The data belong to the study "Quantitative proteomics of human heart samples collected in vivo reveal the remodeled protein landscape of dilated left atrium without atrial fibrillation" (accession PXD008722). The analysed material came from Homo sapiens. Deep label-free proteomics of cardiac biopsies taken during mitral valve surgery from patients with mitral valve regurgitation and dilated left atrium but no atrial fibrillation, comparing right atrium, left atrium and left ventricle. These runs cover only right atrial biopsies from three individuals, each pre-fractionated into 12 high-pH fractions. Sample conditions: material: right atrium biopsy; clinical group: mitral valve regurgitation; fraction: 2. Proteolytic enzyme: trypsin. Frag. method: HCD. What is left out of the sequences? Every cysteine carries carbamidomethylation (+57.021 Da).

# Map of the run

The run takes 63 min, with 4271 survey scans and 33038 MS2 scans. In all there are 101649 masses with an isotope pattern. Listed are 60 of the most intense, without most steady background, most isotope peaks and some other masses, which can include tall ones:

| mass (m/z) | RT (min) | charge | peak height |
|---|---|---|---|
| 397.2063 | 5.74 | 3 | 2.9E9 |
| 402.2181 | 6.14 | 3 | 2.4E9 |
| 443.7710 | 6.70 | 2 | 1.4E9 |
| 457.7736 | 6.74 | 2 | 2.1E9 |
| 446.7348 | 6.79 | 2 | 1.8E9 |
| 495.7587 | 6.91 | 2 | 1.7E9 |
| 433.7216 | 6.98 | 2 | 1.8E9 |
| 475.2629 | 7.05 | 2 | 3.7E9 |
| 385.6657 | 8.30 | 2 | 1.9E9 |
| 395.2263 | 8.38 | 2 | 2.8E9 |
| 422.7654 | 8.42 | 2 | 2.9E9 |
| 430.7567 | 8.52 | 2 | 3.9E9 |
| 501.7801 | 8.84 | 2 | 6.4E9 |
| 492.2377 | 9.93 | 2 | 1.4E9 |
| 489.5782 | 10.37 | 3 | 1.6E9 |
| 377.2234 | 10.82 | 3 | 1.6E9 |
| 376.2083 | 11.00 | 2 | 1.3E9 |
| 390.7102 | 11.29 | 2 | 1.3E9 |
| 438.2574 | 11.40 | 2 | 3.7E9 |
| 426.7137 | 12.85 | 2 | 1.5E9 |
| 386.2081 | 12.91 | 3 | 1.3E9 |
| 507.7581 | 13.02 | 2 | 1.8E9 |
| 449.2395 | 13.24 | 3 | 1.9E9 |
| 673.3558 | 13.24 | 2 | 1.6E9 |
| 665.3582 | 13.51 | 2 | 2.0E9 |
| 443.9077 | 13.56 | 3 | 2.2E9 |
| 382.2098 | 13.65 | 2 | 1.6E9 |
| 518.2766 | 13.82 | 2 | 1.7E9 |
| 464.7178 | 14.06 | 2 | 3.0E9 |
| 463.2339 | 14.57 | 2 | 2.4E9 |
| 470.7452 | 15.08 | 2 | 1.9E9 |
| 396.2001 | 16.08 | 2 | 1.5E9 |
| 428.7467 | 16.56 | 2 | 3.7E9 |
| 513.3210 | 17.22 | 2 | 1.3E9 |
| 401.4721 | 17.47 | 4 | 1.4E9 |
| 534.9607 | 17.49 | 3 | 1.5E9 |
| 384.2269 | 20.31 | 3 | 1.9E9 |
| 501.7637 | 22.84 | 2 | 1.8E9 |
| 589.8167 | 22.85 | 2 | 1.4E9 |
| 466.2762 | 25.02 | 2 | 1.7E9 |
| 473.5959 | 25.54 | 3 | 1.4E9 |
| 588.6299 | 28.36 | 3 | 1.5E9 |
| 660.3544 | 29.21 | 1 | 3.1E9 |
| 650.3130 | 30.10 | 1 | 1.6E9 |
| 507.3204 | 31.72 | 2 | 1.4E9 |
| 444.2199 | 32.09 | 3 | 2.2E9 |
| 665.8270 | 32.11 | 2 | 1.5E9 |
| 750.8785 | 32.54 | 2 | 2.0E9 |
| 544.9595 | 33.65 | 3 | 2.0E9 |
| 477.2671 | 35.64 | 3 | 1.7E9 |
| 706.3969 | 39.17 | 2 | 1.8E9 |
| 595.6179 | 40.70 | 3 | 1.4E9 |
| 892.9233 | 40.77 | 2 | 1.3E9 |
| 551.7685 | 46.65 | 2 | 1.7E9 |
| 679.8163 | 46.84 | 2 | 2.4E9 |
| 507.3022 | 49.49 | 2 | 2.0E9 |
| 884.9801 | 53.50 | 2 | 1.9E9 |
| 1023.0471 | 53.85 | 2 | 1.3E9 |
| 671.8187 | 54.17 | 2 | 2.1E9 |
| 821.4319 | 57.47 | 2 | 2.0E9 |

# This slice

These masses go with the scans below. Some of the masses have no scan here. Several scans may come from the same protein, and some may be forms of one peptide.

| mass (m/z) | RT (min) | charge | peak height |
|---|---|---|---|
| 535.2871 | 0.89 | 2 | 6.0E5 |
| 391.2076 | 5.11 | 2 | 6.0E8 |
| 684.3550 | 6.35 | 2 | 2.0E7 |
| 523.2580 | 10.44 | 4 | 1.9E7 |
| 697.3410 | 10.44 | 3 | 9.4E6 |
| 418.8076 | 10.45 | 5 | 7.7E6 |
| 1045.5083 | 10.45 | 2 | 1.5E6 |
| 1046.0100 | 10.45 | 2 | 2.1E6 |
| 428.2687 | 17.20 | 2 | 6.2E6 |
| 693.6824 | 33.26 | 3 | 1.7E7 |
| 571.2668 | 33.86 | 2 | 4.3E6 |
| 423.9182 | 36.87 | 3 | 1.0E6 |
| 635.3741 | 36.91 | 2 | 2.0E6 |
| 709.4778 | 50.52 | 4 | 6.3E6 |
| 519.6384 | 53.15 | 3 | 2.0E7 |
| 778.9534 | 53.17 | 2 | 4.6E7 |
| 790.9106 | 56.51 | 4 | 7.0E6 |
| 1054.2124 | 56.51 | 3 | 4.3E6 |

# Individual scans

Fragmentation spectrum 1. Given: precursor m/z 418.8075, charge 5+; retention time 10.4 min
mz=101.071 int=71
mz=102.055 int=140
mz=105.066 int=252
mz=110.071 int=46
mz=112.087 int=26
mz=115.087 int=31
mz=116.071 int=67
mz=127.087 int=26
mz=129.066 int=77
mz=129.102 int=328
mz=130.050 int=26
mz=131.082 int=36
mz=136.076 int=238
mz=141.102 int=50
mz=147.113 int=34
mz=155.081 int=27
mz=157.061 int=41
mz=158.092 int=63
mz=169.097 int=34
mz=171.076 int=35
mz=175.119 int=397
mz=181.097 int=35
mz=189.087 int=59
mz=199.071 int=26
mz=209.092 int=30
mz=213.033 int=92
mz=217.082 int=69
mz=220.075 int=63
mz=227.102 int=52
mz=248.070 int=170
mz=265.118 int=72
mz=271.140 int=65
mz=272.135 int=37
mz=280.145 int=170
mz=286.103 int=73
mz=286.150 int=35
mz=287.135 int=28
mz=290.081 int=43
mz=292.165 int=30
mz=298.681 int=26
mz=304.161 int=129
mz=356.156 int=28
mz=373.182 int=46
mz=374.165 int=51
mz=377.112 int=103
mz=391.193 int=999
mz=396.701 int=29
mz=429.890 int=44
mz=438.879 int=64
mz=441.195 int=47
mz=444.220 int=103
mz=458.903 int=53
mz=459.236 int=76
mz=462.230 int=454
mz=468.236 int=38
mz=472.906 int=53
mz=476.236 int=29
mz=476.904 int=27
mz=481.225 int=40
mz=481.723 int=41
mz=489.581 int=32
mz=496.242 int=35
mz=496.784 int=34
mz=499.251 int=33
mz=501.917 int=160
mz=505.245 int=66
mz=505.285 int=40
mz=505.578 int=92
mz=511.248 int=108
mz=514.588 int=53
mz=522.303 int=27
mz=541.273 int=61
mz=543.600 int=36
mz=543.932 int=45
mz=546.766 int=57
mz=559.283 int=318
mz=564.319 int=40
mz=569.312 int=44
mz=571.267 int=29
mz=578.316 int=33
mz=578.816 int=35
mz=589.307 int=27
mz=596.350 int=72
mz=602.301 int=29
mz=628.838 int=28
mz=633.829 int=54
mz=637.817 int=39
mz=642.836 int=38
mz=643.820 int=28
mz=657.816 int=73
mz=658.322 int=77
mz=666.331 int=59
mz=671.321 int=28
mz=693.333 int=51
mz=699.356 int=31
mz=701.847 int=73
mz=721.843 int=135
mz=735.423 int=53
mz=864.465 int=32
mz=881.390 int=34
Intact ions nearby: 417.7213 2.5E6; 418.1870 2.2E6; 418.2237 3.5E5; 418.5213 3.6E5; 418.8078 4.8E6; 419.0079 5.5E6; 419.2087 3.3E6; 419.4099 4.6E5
Match: SCEYKGRPPKAGAEPASER, probability 99%
Protein: Isoform LMW of Kininogen-1 (KNG1, P01042-2) (or a close relative)
Labelled peaks:
m/z 101.071: int. AG-CO
m/z 102.055: E immonium
m/z 112.087: R-NH3 immonium
m/z 129.066: int. AG
m/z 136.076: Y immonium
m/z 141.102: int. PA-CO
m/z 158.092: y1-NH3
m/z 169.097: int. PA
m/z 175.119: y1
m/z 189.087: int. SE-CO
m/z 199.071: int. SE-H2O
m/z 209.092: int. EP-H2O
m/z 217.082: int. SE
m/z 220.075: a2
m/z 227.102: int. EP
m/z 248.070: b2
m/z 271.140: y5-H2O^2+
m/z 280.145: y5^2+
m/z 286.150: y2-H2O
m/z 287.135: y2-NH3
m/z 290.081: int. CE
m/z 292.165: int. YK
m/z 304.161: y2
m/z 373.182: y3-H2O
m/z 374.165: y3-NH3
m/z 377.112: b3
m/z 391.193: y3
m/z 441.195: b7^2+
m/z 444.220: y4-H2O
m/z 462.230: y4
m/z 468.236: b13^3+
m/z 499.251: y10-H2O^2+
m/z 505.285: int. YKGR
m/z 511.248: b14^3+
m/z 522.303: int. PPKAGA
m/z 541.273: y5-H2O
m/z 543.600: b15^3+
m/z 543.932: b15^3+ M+1
m/z 559.283: y5
m/z 602.301: b10^2+
m/z 637.817: b11^2+
m/z 657.816: b12-NH3^2+
m/z 658.322: b12-NH3^2+ M+1
m/z 666.331: b12^2+
m/z 693.333: b13-NH3^2+
m/z 701.847: b13^2+
m/z 881.390: b7

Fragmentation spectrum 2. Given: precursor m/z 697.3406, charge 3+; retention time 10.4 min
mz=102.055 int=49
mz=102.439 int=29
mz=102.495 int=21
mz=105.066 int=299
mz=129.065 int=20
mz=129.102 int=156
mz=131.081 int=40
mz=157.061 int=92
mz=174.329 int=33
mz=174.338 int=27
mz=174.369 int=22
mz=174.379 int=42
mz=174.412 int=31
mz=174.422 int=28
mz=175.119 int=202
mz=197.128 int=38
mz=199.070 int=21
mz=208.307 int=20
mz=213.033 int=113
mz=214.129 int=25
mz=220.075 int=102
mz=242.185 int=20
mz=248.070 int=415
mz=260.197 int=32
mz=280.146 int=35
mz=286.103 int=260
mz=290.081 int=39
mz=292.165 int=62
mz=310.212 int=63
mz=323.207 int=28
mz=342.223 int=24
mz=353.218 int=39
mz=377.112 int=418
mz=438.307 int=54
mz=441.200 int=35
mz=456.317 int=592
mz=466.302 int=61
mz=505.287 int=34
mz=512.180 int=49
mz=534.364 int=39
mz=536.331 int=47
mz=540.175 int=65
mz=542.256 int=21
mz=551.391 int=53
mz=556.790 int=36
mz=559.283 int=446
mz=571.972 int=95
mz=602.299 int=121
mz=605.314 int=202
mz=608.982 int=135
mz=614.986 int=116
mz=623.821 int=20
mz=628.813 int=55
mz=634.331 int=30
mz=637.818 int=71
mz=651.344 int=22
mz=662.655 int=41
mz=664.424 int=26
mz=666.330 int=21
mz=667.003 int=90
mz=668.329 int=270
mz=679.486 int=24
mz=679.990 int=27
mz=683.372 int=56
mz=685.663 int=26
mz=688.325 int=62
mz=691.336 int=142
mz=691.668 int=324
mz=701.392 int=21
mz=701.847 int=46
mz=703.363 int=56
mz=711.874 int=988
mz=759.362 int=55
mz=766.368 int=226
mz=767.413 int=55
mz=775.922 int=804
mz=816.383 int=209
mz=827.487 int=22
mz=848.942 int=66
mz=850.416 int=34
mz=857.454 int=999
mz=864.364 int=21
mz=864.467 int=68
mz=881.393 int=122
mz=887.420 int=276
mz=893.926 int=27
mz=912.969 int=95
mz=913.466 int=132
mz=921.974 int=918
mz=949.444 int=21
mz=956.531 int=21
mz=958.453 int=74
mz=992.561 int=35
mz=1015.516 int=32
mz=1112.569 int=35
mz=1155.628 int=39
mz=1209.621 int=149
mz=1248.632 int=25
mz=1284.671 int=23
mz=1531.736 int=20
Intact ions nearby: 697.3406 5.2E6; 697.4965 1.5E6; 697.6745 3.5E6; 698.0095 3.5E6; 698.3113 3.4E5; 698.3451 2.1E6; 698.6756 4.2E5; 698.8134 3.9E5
Same neutral mass as scan 1, in a different charge state and at about the same time. The peaks in common include scan 1's b7^2+, b10^2+, b11^2+, b12^2+, b13^2+, y1, y5 and y5^2+.
Match: SCEYKGRPPKAGAEPASER, probability 99%
Protein: Isoform LMW of Kininogen-1 (KNG1, P01042-2) (or a close relative)
Labelled peaks:
m/z 102.055: E immonium
m/z 129.065: int. AG
m/z 175.119: y1
m/z 214.129: int. GR
m/z 220.075: a2
m/z 248.070: b2
m/z 280.146: y5^2+
m/z 290.081: int. CE
m/z 292.165: int. YK
m/z 323.207: int. PPK
m/z 342.223: int. KGR
m/z 377.112: b3
m/z 441.200: b7^2+
m/z 505.287: int. YKGR
m/z 512.180: a4
m/z 540.175: b4
m/z 542.256: y5-NH3
m/z 556.790: y11^2+
m/z 559.283: y5
m/z 571.972: y16^3+
m/z 602.299: b10^2+
m/z 605.314: y12^2+
m/z 614.986: y17^3+
m/z 628.813: b11-H2O^2+
m/z 637.818: b11^2+
m/z 666.330: b12^2+
m/z 668.329: y18^3+
m/z 688.325: y6
m/z 691.336: prec-H2O^3+
m/z 691.668: prec-NH3^3+
m/z 701.847: b13^2+
m/z 703.363: y14-NH3^2+
m/z 711.874: y14^2+
m/z 759.362: y7
m/z 766.368: b14^2+
m/z 767.413: y15-NH3^2+
m/z 775.922: y15^2+
m/z 816.383: y8
m/z 848.942: y16-NH3^2+
m/z 850.416: b16^2+
m/z 857.454: y16^2+
m/z 864.364: b7-NH3
m/z 881.393: b7
m/z 887.420: y9
m/z 893.926: b17^2+
m/z 912.969: y17-H2O^2+
m/z 913.466: y17-NH3^2+
m/z 921.974: y17^2+
m/z 949.444: b18-H2O^2+
m/z 958.453: b18^2+
m/z 1015.516: y10
m/z 1112.569: y11
m/z 1209.621: y12
m/z 1531.736: b14

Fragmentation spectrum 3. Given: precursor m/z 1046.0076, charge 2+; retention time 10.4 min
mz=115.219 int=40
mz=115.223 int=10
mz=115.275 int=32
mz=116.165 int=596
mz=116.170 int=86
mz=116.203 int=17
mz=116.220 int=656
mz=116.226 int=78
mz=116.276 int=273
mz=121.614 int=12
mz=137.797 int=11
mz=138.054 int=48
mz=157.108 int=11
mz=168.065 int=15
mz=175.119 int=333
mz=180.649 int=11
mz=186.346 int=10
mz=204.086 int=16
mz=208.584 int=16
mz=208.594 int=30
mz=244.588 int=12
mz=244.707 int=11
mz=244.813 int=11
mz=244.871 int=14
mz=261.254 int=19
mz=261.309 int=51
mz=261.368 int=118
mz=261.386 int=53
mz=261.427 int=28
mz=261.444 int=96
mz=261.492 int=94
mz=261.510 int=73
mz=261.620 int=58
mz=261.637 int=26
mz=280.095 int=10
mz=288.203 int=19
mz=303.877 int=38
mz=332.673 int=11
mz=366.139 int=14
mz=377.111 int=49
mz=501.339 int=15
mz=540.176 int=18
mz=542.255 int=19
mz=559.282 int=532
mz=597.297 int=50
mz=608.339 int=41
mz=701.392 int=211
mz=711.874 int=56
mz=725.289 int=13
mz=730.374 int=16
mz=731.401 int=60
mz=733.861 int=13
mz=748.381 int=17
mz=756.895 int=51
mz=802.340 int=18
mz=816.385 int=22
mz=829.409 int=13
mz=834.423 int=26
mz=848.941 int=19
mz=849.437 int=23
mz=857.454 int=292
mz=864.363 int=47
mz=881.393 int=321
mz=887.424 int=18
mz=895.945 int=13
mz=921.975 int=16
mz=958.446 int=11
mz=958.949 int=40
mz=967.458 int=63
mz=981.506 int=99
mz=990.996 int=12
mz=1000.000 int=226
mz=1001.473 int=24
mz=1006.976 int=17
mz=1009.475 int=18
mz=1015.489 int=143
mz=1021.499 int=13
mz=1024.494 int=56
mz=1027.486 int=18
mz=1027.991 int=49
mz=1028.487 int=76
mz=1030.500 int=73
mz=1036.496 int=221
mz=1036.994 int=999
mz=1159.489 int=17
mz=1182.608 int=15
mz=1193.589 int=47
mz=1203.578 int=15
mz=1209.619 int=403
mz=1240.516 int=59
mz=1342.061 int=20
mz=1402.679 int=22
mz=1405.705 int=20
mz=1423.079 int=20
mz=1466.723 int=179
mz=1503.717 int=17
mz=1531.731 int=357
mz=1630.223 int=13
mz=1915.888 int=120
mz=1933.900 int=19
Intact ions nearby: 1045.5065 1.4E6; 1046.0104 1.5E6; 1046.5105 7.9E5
Match: SCEYKGRPPKAGAEPASER with an M+1 precursor, probability 99%
Protein: Isoform LMW of Kininogen-1 (KNG1, P01042-2) (or a close relative)
Labelled peaks:
m/z 157.108: y1-H2O
m/z 175.119: y1
m/z 377.111: b3
m/z 540.176: b4
m/z 542.255: y5-NH3
m/z 559.282: y5
m/z 711.874: y14^2+
m/z 725.289: b6
m/z 816.385: y8
m/z 848.941: y16-NH3^2+
m/z 849.437: y16-NH3^2+ M+1
m/z 857.454: y16^2+
m/z 864.363: b7-NH3
m/z 881.393: b7
m/z 887.424: y9
m/z 921.975: y17^2+
m/z 958.446: b18^2+
m/z 958.949: b18^2+ M+1
m/z 1036.496: prec-H2O^2+
m/z 1036.994: prec-NH3^2+
m/z 1203.578: b10
m/z 1209.619: y12
m/z 1402.679: b13
m/z 1405.705: y14-NH3
m/z 1531.731: b14
m/z 1915.888: b18

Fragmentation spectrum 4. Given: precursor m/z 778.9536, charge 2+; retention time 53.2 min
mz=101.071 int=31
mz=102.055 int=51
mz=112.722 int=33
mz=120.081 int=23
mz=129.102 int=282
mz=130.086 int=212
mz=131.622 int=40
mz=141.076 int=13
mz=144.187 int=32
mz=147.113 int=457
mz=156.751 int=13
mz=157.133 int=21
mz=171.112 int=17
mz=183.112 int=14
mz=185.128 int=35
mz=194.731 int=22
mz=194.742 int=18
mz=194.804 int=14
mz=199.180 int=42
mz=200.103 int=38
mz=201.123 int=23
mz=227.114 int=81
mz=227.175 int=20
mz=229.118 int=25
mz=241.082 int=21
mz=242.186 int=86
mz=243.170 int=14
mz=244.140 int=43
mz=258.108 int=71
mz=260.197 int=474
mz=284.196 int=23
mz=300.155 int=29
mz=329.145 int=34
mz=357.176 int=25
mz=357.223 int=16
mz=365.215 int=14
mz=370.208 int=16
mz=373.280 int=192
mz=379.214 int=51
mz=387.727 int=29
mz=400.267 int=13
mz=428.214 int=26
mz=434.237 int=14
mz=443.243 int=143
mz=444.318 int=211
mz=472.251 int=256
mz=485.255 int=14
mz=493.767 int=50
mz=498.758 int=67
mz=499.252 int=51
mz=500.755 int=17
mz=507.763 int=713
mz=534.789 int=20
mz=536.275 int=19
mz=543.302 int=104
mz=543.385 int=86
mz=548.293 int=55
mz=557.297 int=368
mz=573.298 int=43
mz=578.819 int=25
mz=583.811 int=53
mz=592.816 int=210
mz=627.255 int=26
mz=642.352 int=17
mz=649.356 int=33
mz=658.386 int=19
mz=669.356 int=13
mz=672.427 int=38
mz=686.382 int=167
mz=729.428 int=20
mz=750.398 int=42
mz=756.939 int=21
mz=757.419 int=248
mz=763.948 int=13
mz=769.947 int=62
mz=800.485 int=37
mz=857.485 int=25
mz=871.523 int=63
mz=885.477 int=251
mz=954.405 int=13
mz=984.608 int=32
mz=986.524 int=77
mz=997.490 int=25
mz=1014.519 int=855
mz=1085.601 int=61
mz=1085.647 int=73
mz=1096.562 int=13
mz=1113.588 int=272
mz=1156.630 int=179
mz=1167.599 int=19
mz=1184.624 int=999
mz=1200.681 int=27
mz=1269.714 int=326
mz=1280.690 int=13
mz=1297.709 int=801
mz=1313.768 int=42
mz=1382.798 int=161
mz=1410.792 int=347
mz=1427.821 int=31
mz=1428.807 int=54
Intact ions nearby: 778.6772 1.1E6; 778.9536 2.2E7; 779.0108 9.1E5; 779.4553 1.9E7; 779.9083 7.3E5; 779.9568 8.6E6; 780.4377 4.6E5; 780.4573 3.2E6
Match: SRLDTLAQEVALLK, probability 99%
Protein: Tetranectin (CLEC3B, P05452)
Labelled peaks:
m/z 101.071: Q immonium
m/z 102.055: E immonium
m/z 129.102: y1-H2O
m/z 130.086: y1-NH3
m/z 147.113: y1
m/z 157.133: int. LA-CO
m/z 171.112: int. VA
m/z 185.128: int. LA
m/z 199.180: int. LL-CO
m/z 200.103: int. AQ
m/z 201.123: int. LD-CO
m/z 227.114: b2-NH3
m/z 227.175: int. LL
m/z 229.118: int. LD
m/z 242.186: y2-H2O
m/z 243.170: y2-NH3
m/z 244.140: b2
m/z 258.108: int. QE
m/z 260.197: y2
m/z 284.196: int. VAL
m/z 300.155: int. EVA
m/z 329.145: int. AQE
m/z 357.176: int. QEV
m/z 357.223: b3
m/z 370.208: b7-H2O^2+
m/z 373.280: y3
m/z 379.214: b7^2+
m/z 428.214: int. AQEV
m/z 434.237: b8-H2O^2+
m/z 443.243: b8^2+
m/z 444.318: y4
m/z 472.251: b4
m/z 498.758: b9-H2O^2+
m/z 499.252: b9-NH3^2+
m/z 507.763: b9^2+
m/z 543.385: y5
m/z 548.293: b10-H2O^2+
m/z 557.297: b10^2+
m/z 573.298: b5
m/z 583.811: b11-H2O^2+
m/z 592.816: b11^2+
m/z 649.356: b12^2+
m/z 658.386: a6
m/z 669.356: b6-NH3
m/z 672.427: y6
m/z 686.382: b6
m/z 729.428: a7
m/z 757.419: b7
m/z 769.947: prec-H2O^2+
m/z 800.485: y7
m/z 857.485: a8
m/z 871.523: y8
m/z 885.477: b8
m/z 984.608: y9
m/z 986.524: a9
m/z 997.490: b9-NH3
m/z 1014.519: b9
m/z 1085.647: y10
m/z 1096.562: b10-NH3
m/z 1113.588: b10
m/z 1156.630: a11
m/z 1167.599: b11-NH3
m/z 1184.624: b11
m/z 1200.681: y11
m/z 1269.714: a12
m/z 1280.690: b12-NH3
m/z 1297.709: b12
m/z 1313.768: y12
m/z 1382.798: a13
m/z 1410.792: b13

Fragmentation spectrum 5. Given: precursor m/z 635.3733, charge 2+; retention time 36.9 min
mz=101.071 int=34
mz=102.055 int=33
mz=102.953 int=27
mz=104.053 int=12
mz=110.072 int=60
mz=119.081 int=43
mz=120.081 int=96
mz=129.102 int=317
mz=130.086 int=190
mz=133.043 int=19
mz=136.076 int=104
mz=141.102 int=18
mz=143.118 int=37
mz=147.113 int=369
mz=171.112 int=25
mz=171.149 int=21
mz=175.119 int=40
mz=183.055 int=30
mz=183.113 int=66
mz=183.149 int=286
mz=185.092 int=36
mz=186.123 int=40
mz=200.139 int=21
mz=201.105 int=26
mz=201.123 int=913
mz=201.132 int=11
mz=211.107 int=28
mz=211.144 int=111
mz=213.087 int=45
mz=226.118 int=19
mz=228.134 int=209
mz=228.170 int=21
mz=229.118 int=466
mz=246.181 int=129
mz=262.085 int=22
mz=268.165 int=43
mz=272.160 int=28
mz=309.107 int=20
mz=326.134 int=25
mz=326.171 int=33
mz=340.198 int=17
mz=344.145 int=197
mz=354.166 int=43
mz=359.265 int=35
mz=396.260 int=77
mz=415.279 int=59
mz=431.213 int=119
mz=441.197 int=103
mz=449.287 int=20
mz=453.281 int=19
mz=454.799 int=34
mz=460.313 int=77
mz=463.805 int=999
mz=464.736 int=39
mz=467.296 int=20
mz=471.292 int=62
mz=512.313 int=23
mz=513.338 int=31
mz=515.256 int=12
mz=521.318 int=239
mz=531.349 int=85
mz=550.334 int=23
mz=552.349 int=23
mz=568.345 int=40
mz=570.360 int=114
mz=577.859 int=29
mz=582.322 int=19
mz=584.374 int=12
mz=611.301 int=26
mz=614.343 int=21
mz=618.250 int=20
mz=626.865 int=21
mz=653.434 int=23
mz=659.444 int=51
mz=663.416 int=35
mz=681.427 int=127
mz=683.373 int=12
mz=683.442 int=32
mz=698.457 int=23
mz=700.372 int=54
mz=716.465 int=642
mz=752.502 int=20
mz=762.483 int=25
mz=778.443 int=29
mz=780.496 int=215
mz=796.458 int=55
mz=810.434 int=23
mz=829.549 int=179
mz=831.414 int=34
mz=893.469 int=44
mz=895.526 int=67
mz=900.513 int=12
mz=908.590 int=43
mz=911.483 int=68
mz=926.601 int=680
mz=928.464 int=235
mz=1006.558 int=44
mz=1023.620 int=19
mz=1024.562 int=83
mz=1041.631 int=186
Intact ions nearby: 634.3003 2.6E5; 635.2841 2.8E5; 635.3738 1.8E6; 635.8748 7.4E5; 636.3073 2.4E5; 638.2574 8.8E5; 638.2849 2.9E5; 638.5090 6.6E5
Match: DLDPIGKATLVK, probability 99%
Protein: Programmed cell death 6-interacting protein (PDCD6IP, Q8WUM4)
Labelled peaks:
m/z 129.102: y1-H2O
m/z 130.086: y1-NH3
m/z 143.118: int. IG-CO
m/z 147.113: y1
m/z 171.112: int. IG
m/z 183.149: int. PI-CO
m/z 185.092: int. DP-CO
m/z 186.123: int. GK
m/z 200.139: int. KA
m/z 201.123: a2
m/z 211.107: b2-H2O
m/z 211.144: int. PI
m/z 213.087: int. DP
m/z 228.170: y2-H2O
m/z 229.118: b2
m/z 246.181: y2
m/z 268.165: int. PIG
m/z 326.134: b3-H2O
m/z 326.171: int. LDP
m/z 344.145: b3
m/z 359.265: y3
m/z 396.260: int. PIGK
m/z 415.279: y8^2+
m/z 441.197: b4
m/z 454.799: y9-H2O^2+
m/z 460.313: y4
m/z 463.805: y9^2+
m/z 467.296: int. PIGKA
m/z 512.313: y10-H2O^2+
m/z 513.338: y5-H2O
m/z 521.318: y10^2+
m/z 531.349: y5
m/z 568.345: int. PIGKAT
m/z 577.859: y11^2+
m/z 611.301: b6
m/z 626.865: prec-NH3^2+
m/z 659.444: y6
m/z 698.457: y7-H2O
m/z 716.465: y7
m/z 810.434: b8
m/z 829.549: y8
m/z 893.469: b9-H2O
m/z 908.590: y9-H2O
m/z 911.483: b9
m/z 926.601: y9
m/z 1006.558: b10-H2O
m/z 1023.620: y10-H2O
m/z 1024.562: b10
m/z 1041.631: y10

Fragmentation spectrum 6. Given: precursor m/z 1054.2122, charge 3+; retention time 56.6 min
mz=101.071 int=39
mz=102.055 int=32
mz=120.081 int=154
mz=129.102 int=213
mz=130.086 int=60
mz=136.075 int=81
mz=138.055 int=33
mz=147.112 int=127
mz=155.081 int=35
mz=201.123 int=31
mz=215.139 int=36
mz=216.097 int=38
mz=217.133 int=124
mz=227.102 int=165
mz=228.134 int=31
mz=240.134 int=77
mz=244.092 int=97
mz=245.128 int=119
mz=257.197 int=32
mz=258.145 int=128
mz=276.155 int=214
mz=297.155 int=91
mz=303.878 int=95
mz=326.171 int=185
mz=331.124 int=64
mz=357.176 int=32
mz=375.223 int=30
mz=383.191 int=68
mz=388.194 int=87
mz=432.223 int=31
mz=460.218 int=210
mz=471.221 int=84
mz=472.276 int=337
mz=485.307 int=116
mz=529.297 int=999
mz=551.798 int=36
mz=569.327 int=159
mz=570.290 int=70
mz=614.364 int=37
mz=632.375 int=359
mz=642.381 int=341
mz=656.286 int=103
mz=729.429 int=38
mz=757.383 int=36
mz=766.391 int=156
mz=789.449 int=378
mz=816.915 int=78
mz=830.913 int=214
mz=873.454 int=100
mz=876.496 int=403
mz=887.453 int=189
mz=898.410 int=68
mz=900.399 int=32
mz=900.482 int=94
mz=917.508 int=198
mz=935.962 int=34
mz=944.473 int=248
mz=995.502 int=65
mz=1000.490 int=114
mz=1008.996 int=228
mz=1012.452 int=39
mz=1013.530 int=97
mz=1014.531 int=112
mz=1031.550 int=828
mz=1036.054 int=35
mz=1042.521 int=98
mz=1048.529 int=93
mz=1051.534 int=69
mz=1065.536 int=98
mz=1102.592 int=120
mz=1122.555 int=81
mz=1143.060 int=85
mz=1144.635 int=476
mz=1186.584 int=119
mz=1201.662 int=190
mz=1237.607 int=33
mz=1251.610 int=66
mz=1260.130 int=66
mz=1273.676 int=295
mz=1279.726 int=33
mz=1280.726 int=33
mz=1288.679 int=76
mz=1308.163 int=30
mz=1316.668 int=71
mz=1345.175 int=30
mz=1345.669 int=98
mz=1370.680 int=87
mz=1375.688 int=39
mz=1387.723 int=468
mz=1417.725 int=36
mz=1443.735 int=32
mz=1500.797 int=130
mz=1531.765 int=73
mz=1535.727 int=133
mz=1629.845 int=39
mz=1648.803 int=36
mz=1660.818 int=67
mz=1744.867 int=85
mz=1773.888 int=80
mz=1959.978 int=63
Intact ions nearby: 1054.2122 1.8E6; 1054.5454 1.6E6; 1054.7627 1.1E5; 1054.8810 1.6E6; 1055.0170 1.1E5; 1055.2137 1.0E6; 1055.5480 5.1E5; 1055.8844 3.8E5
Match: KKEVFPFPEVSQDELNEINQFLGPVEK, probability 99%
Protein: Complex I assembly factor ACAD9, mitochondrial (ACAD9, Q9H845)
Labelled peaks:
m/z 101.071: Q immonium
m/z 102.055: E immonium
m/z 120.081: F immonium
m/z 129.102: b2^2+
m/z 130.086: y1-NH3
m/z 147.112: y1
m/z 155.081: int. GP
m/z 216.097: int. SQ
m/z 217.133: int. FP-CO
m/z 227.102: int. PE
m/z 228.134: int. LN
m/z 244.092: int. QD
m/z 245.128: int. FP
m/z 257.197: b2
m/z 258.145: y2-H2O
m/z 276.155: y2
m/z 326.171: int. PEV
m/z 331.124: int. SQD
m/z 357.176: int. ELN
m/z 375.223: y3
m/z 383.191: int. GPVE
m/z 471.221: int. PFPE
m/z 472.276: y4
m/z 485.307: b4
m/z 529.297: y5
m/z 551.798: b9^2+
m/z 570.290: int. PFPEV
m/z 614.364: b5-H2O
m/z 632.375: b5
m/z 642.381: y6
m/z 656.286: int. PEVSQD
m/z 729.429: b6
m/z 757.383: b13-H2O^2+
m/z 766.391: b13^2+
m/z 789.449: y7
m/z 830.913: b14^2+
m/z 876.496: b7
m/z 887.453: b15^2+
m/z 900.482: y8-NH3
m/z 917.508: y8
m/z 935.962: b16-NH3^2+
m/z 944.473: b16^2+
m/z 1000.490: b17-NH3^2+
m/z 1008.996: b17^2+
m/z 1013.530: y9-H2O
m/z 1014.531: y9-NH3
m/z 1031.550: y9
m/z 1048.529: prec-NH3^3+
m/z 1065.536: b18^2+
m/z 1102.592: b9
m/z 1122.555: b19^2+
m/z 1143.060: y20^2+
m/z 1144.635: y10
m/z 1186.584: b20^2+
m/z 1201.662: b10
m/z 1251.610: b21-NH3^2+
m/z 1260.130: b21^2+
m/z 1273.676: y11
m/z 1288.679: b11
m/z 1308.163: b22-NH3^2+
m/z 1316.668: b22^2+
m/z 1345.175: b23^2+
m/z 1370.680: y12-NH3
m/z 1387.723: y12
m/z 1500.797: y13
m/z 1531.765: b13
m/z 1629.845: y14
m/z 1660.818: b14
m/z 1744.867: y15
m/z 1773.888: b15
m/z 1959.978: y17

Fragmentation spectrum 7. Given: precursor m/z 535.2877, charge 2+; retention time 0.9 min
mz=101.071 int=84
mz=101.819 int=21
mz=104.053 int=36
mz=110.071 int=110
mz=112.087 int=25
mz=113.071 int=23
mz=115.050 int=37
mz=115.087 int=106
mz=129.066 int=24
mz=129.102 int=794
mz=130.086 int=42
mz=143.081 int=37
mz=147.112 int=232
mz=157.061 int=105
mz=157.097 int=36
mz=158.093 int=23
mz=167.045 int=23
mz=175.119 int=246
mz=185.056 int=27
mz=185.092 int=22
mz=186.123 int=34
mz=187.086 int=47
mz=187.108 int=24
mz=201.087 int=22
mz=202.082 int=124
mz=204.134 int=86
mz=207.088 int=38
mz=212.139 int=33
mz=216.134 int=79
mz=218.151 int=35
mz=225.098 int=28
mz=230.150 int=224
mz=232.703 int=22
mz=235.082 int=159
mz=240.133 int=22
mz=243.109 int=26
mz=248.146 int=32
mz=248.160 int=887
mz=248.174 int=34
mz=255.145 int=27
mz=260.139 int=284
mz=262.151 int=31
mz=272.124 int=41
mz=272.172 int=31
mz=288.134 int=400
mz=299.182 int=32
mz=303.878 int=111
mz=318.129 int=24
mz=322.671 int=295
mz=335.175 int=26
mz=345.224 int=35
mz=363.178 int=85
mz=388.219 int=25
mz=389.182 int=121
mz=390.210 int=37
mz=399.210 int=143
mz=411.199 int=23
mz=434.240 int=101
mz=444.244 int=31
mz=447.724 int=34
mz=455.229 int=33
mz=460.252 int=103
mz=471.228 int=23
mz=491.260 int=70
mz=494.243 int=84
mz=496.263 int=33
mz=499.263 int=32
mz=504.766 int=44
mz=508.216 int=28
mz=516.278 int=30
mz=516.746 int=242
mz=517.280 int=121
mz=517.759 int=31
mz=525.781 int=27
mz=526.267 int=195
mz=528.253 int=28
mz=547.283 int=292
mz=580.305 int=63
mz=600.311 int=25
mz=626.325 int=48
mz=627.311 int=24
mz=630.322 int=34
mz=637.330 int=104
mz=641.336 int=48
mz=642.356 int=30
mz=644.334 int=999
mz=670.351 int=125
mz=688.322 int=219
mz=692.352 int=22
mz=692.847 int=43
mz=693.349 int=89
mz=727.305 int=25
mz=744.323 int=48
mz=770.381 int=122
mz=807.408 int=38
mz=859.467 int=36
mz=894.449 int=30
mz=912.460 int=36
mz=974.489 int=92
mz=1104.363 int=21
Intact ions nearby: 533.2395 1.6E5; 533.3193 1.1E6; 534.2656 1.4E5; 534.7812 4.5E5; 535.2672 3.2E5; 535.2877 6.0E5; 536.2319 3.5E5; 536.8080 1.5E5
Match: AARELEHSR with an M+1 precursor, probability 90%
Protein: ATPase family AAA domain-containing protein 3A (ATAD3A, Q9NVI7) (or a close relative)
Labelled peaks:
m/z 110.071: H immonium
m/z 112.087: R-NH3 immonium
m/z 115.087: a2
m/z 143.081: b2
m/z 158.093: y1-NH3
m/z 175.119: y1
m/z 262.151: y2
m/z 299.182: b3
m/z 399.210: y3
m/z 411.199: b4-NH3
m/z 447.724: b8^2+
m/z 455.229: y7-NH3^2+
m/z 499.263: y8^2+
m/z 525.781: prec-H2O^2+
m/z 526.267: prec-NH3^2+
m/z 528.253: y4
m/z 641.336: y5
m/z 642.356: a6
m/z 670.351: b6
m/z 770.381: y6
m/z 807.408: b7
m/z 894.449: b8

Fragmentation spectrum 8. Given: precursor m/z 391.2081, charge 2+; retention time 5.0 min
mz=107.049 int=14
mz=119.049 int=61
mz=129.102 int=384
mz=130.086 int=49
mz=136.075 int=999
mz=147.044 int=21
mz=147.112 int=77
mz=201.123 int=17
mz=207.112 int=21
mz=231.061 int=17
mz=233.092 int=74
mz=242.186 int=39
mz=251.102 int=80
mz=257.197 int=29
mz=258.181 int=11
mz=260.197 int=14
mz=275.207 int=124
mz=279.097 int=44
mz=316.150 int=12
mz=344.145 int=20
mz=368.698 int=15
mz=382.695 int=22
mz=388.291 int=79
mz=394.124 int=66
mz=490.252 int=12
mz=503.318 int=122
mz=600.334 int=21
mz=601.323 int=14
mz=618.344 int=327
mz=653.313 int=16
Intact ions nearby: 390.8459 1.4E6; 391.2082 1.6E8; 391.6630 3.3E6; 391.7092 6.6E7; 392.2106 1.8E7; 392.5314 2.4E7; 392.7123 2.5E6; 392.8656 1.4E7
Match: not identified

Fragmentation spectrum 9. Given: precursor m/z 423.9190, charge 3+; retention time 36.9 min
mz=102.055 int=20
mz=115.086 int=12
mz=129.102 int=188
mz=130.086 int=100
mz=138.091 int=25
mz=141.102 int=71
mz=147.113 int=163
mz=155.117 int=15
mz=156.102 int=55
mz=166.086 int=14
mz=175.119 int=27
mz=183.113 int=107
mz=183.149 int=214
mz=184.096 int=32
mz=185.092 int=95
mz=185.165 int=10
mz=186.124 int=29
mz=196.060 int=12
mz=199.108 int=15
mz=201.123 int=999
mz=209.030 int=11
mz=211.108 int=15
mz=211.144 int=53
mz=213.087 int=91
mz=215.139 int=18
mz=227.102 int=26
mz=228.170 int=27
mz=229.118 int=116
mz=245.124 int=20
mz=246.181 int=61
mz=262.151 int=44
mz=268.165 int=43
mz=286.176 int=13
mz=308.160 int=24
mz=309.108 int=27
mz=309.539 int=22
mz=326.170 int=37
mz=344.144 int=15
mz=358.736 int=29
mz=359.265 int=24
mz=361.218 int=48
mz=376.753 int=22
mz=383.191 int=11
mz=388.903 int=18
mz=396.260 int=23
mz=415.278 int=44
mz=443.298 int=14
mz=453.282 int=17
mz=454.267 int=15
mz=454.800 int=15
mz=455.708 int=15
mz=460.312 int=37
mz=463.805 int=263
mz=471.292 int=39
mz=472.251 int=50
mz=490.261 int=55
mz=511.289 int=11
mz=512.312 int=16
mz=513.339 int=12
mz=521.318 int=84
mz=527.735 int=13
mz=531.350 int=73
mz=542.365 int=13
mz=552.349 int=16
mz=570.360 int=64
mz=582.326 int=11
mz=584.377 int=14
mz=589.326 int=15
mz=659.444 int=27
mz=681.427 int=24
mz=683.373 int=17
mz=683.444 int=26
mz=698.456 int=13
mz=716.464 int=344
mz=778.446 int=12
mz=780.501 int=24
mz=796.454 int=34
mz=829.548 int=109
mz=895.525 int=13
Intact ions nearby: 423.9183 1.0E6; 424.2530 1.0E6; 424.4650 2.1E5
The same neutral mass as scan 5, at another charge and at about the same time. The peaks in common include that scan's y4, y5, y6, y7, y8, y8^2+, y9^2+ and y10^2+.
Match: DLDPIGKATLVK, probability 99%
Protein: Programmed cell death 6-interacting protein (PDCD6IP, Q8WUM4)
Labelled peaks:
m/z 129.102: y1-H2O
m/z 130.086: y1-NH3
m/z 147.113: y1
m/z 183.149: int. PI-CO
m/z 185.092: int. DP-CO
m/z 186.124: int. GK
m/z 201.123: a2
m/z 211.108: b2-H2O
m/z 211.144: int. PI
m/z 213.087: int. DP
m/z 215.139: int. TL
m/z 228.170: y2-H2O
m/z 229.118: b2
m/z 246.181: y2
m/z 268.165: int. PIG
m/z 286.176: int. ATL
m/z 309.539: y9^3+
m/z 326.170: int. LDP
m/z 344.144: b3
m/z 358.736: y7^2+
m/z 359.265: y3
m/z 383.191: int. DPIG
m/z 396.260: int. PIGK
m/z 415.278: y8^2+
m/z 454.800: y9-H2O^2+
m/z 460.312: y4
m/z 463.805: y9^2+
m/z 512.312: y10-H2O^2+
m/z 513.339: y5-H2O
m/z 521.318: y10^2+
m/z 531.350: y5
m/z 659.444: y6
m/z 698.456: y7-H2O
m/z 716.464: y7
m/z 829.548: y8

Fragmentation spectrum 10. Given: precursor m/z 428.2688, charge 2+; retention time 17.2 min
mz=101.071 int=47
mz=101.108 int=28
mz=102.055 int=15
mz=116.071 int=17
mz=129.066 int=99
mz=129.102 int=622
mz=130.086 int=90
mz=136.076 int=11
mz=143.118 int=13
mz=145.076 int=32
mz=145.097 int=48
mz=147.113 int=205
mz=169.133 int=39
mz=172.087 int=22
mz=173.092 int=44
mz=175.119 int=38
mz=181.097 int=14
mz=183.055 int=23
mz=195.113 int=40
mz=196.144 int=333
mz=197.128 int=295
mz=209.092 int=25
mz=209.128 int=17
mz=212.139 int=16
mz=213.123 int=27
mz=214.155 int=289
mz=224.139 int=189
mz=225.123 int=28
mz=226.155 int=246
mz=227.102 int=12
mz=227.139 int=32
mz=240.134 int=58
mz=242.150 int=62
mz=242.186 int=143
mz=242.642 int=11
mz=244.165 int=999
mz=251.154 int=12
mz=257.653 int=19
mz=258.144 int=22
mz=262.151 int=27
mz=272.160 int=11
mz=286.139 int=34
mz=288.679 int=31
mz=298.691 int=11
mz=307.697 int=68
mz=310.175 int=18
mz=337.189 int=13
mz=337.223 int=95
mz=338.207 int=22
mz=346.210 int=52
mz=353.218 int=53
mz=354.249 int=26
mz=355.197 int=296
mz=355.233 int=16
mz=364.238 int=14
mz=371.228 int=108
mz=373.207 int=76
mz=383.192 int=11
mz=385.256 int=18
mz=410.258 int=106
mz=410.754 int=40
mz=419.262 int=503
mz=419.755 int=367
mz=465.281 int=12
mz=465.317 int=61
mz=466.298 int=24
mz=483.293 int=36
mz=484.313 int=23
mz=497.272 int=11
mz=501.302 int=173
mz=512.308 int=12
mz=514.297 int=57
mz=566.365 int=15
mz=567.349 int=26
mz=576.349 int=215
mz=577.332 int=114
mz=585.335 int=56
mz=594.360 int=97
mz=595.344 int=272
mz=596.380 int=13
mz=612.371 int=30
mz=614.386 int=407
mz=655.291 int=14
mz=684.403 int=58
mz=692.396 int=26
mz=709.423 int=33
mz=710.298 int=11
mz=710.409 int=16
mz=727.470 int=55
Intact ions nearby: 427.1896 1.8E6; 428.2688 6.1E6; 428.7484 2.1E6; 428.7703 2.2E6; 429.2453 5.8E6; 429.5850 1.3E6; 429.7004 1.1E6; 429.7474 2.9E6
Match: AVALKEPK, probability 70%; alternatively AVAKLEPK, probability 5%
The order of two neighbouring residues is in doubt.
Labelled peaks, taking the likeliest candidate:
m/z 101.108: K immonium
m/z 102.055: E immonium
m/z 129.102: y1-H2O
m/z 130.086: y1-NH3
m/z 143.118: a2
m/z 147.113: y1
m/z 209.092: int. EP-H2O
m/z 214.155: a3
m/z 224.139: b3-H2O
m/z 226.155: y2-H2O
m/z 227.102: int. EP
m/z 227.139: y2-NH3
m/z 240.134: int. KE-H2O
m/z 242.150: b3
m/z 242.186: int. LK
m/z 242.642: y4-NH3^2+
m/z 244.165: y2
m/z 251.154: y4^2+
m/z 258.144: int. KE
m/z 298.691: y5-H2O^2+
m/z 307.697: y5^2+
m/z 337.223: b4-H2O
m/z 346.210: b7-H2O^2+
m/z 353.218: int. LKE-H2O
m/z 355.197: y3-H2O
m/z 355.233: b4
m/z 371.228: int. LKE
m/z 373.207: y3
m/z 419.262: prec-H2O^2+
m/z 419.755: prec-NH3^2+
m/z 465.317: b5-H2O
m/z 466.298: b5-NH3
m/z 483.293: y4-H2O
m/z 501.302: y4
m/z 594.360: b6-H2O
m/z 595.344: b6-NH3
m/z 596.380: y5-H2O
m/z 612.371: b6
m/z 614.386: y5
m/z 692.396: b7-NH3
m/z 709.423: b7

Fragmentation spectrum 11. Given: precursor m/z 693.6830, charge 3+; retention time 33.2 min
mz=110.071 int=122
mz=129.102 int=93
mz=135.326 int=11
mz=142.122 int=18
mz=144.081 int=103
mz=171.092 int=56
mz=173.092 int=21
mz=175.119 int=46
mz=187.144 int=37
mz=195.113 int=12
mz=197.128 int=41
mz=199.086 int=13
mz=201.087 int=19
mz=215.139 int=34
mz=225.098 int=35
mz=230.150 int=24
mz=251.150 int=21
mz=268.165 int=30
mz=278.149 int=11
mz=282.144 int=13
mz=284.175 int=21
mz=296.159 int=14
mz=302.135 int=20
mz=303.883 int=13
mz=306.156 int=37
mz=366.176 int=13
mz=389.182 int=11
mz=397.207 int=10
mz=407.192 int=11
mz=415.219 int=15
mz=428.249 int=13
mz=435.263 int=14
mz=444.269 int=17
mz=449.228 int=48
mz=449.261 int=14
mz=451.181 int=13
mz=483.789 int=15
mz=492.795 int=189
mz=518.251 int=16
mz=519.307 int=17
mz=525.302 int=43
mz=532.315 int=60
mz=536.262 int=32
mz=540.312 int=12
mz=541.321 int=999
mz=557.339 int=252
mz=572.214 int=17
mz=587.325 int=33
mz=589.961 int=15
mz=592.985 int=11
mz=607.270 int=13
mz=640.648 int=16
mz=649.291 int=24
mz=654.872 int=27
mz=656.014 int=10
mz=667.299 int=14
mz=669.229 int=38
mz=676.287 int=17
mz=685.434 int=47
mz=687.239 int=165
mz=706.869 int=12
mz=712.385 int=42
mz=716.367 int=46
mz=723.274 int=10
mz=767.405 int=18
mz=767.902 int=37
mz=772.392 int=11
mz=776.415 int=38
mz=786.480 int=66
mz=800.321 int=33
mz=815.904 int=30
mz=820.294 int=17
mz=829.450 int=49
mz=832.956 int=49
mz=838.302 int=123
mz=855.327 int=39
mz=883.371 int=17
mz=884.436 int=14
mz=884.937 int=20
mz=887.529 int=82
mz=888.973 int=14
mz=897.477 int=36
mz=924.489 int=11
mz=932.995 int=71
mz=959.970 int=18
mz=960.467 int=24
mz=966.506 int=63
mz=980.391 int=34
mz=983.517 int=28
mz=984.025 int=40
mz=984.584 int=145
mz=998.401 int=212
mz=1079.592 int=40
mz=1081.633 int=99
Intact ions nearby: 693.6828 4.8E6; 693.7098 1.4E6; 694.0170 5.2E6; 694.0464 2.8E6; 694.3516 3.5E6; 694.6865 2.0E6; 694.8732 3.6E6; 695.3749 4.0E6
Match: no confident match
Several fragments fit a peptide of similar m/z: LTAELQDTKLHLEGQQVR [z=3] - y1 175.119, b2 215.139, b4 415.219, y5 587.325, y6 716.367, y7 829.450, y8 966.506, y9 1079.592

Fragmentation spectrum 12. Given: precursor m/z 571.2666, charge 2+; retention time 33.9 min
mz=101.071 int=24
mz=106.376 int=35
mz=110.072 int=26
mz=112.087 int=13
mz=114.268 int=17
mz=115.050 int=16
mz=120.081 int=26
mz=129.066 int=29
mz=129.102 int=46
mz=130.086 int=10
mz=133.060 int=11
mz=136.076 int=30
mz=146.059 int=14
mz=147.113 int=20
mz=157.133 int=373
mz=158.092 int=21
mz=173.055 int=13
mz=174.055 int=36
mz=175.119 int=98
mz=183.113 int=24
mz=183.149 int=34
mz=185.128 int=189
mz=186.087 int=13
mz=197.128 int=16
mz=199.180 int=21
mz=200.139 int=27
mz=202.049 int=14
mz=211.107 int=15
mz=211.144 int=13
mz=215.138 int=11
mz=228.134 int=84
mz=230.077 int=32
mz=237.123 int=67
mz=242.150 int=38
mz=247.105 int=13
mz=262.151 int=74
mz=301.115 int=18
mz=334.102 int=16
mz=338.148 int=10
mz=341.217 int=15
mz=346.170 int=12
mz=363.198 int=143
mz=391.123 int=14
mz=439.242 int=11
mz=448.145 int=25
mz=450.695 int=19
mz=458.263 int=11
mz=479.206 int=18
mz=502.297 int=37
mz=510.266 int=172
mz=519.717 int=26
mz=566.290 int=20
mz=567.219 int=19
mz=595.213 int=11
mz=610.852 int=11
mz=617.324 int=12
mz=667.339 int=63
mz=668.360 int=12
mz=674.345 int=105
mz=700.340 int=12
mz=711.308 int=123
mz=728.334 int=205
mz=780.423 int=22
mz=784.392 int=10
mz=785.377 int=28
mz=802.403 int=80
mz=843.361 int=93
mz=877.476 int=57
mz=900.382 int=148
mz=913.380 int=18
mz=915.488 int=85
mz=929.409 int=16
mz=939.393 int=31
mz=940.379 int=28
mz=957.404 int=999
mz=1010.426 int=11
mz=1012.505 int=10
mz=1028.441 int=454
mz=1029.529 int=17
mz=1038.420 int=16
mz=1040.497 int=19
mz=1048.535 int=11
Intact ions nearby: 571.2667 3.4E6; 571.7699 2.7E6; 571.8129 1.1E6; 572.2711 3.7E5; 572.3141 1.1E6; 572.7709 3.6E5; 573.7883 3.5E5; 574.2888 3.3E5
Match: LAGGDW(diox)FTSR, probability 90%
Protein: Serine/threonine-protein phosphatase 2A 65 kDa regulatory subunit A alpha isoform (PPP2R1A, P30153)
Labelled peaks:
m/z 101.071: int. AG-CO
m/z 112.087: R-NH3 immonium
m/z 115.050: int. GG
m/z 120.081: F immonium
m/z 129.066: int. AG
m/z 157.133: a2
m/z 158.092: y1-NH3
m/z 173.055: int. GD
m/z 175.119: y1
m/z 185.128: b2
m/z 186.087: int. AGG
m/z 230.077: int. GGD
m/z 242.150: b3
m/z 262.151: y2
m/z 301.115: int. AGGD
m/z 334.102: int. DW(diox)
m/z 346.170: y3-NH3
m/z 363.198: y3
m/z 391.123: int. GDW(diox)
m/z 448.145: int. GGDW(diox)
m/z 450.695: y7^2+
m/z 479.206: y8^2+
m/z 510.266: y4
m/z 711.308: y5-NH3
m/z 728.334: y5
m/z 843.361: y6
m/z 900.382: y7
m/z 939.393: y8-H2O
m/z 940.379: y8-NH3
m/z 957.404: y8
m/z 1010.426: y9-H2O
m/z 1028.441: y9

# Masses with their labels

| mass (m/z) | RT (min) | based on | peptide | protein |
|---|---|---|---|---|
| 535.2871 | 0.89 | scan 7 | AARELEHSR with an M+1 precursor | ATAD3A (or a close relative) |
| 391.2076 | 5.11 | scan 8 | unknown | - |
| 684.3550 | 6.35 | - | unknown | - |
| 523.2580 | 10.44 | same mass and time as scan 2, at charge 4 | SCEYKGRPPKAGAEPASER | KNG1 (or a close relative) |
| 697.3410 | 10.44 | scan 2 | SCEYKGRPPKAGAEPASER | KNG1 (or a close relative) |
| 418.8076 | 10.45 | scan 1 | SCEYKGRPPKAGAEPASER | KNG1 (or a close relative) |
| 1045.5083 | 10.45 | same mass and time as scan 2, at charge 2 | SCEYKGRPPKAGAEPASER | KNG1 (or a close relative) |
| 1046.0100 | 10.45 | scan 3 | SCEYKGRPPKAGAEPASER with an M+1 precursor | KNG1 (or a close relative) |
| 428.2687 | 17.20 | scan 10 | AVALKEPK (uncertain) | - |
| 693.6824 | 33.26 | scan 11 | unknown | - |
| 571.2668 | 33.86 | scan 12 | LAGGDW(diox)FTSR | PPP2R1A |
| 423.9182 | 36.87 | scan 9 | DLDPIGKATLVK | PDCD6IP |
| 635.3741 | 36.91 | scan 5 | DLDPIGKATLVK | PDCD6IP |
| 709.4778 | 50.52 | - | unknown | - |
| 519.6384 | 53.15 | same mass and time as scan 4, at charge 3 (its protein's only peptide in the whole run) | SRLDTLAQEVALLK | CLEC3B (rests on one peptide) |
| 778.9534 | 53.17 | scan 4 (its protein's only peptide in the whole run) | SRLDTLAQEVALLK | CLEC3B (rests on one peptide) |
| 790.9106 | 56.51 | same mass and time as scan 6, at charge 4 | KKEVFPFPEVSQDELNEINQFLGPVEK | ACAD9 |
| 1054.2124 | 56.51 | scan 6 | KKEVFPFPEVSQDELNEINQFLGPVEK | ACAD9 |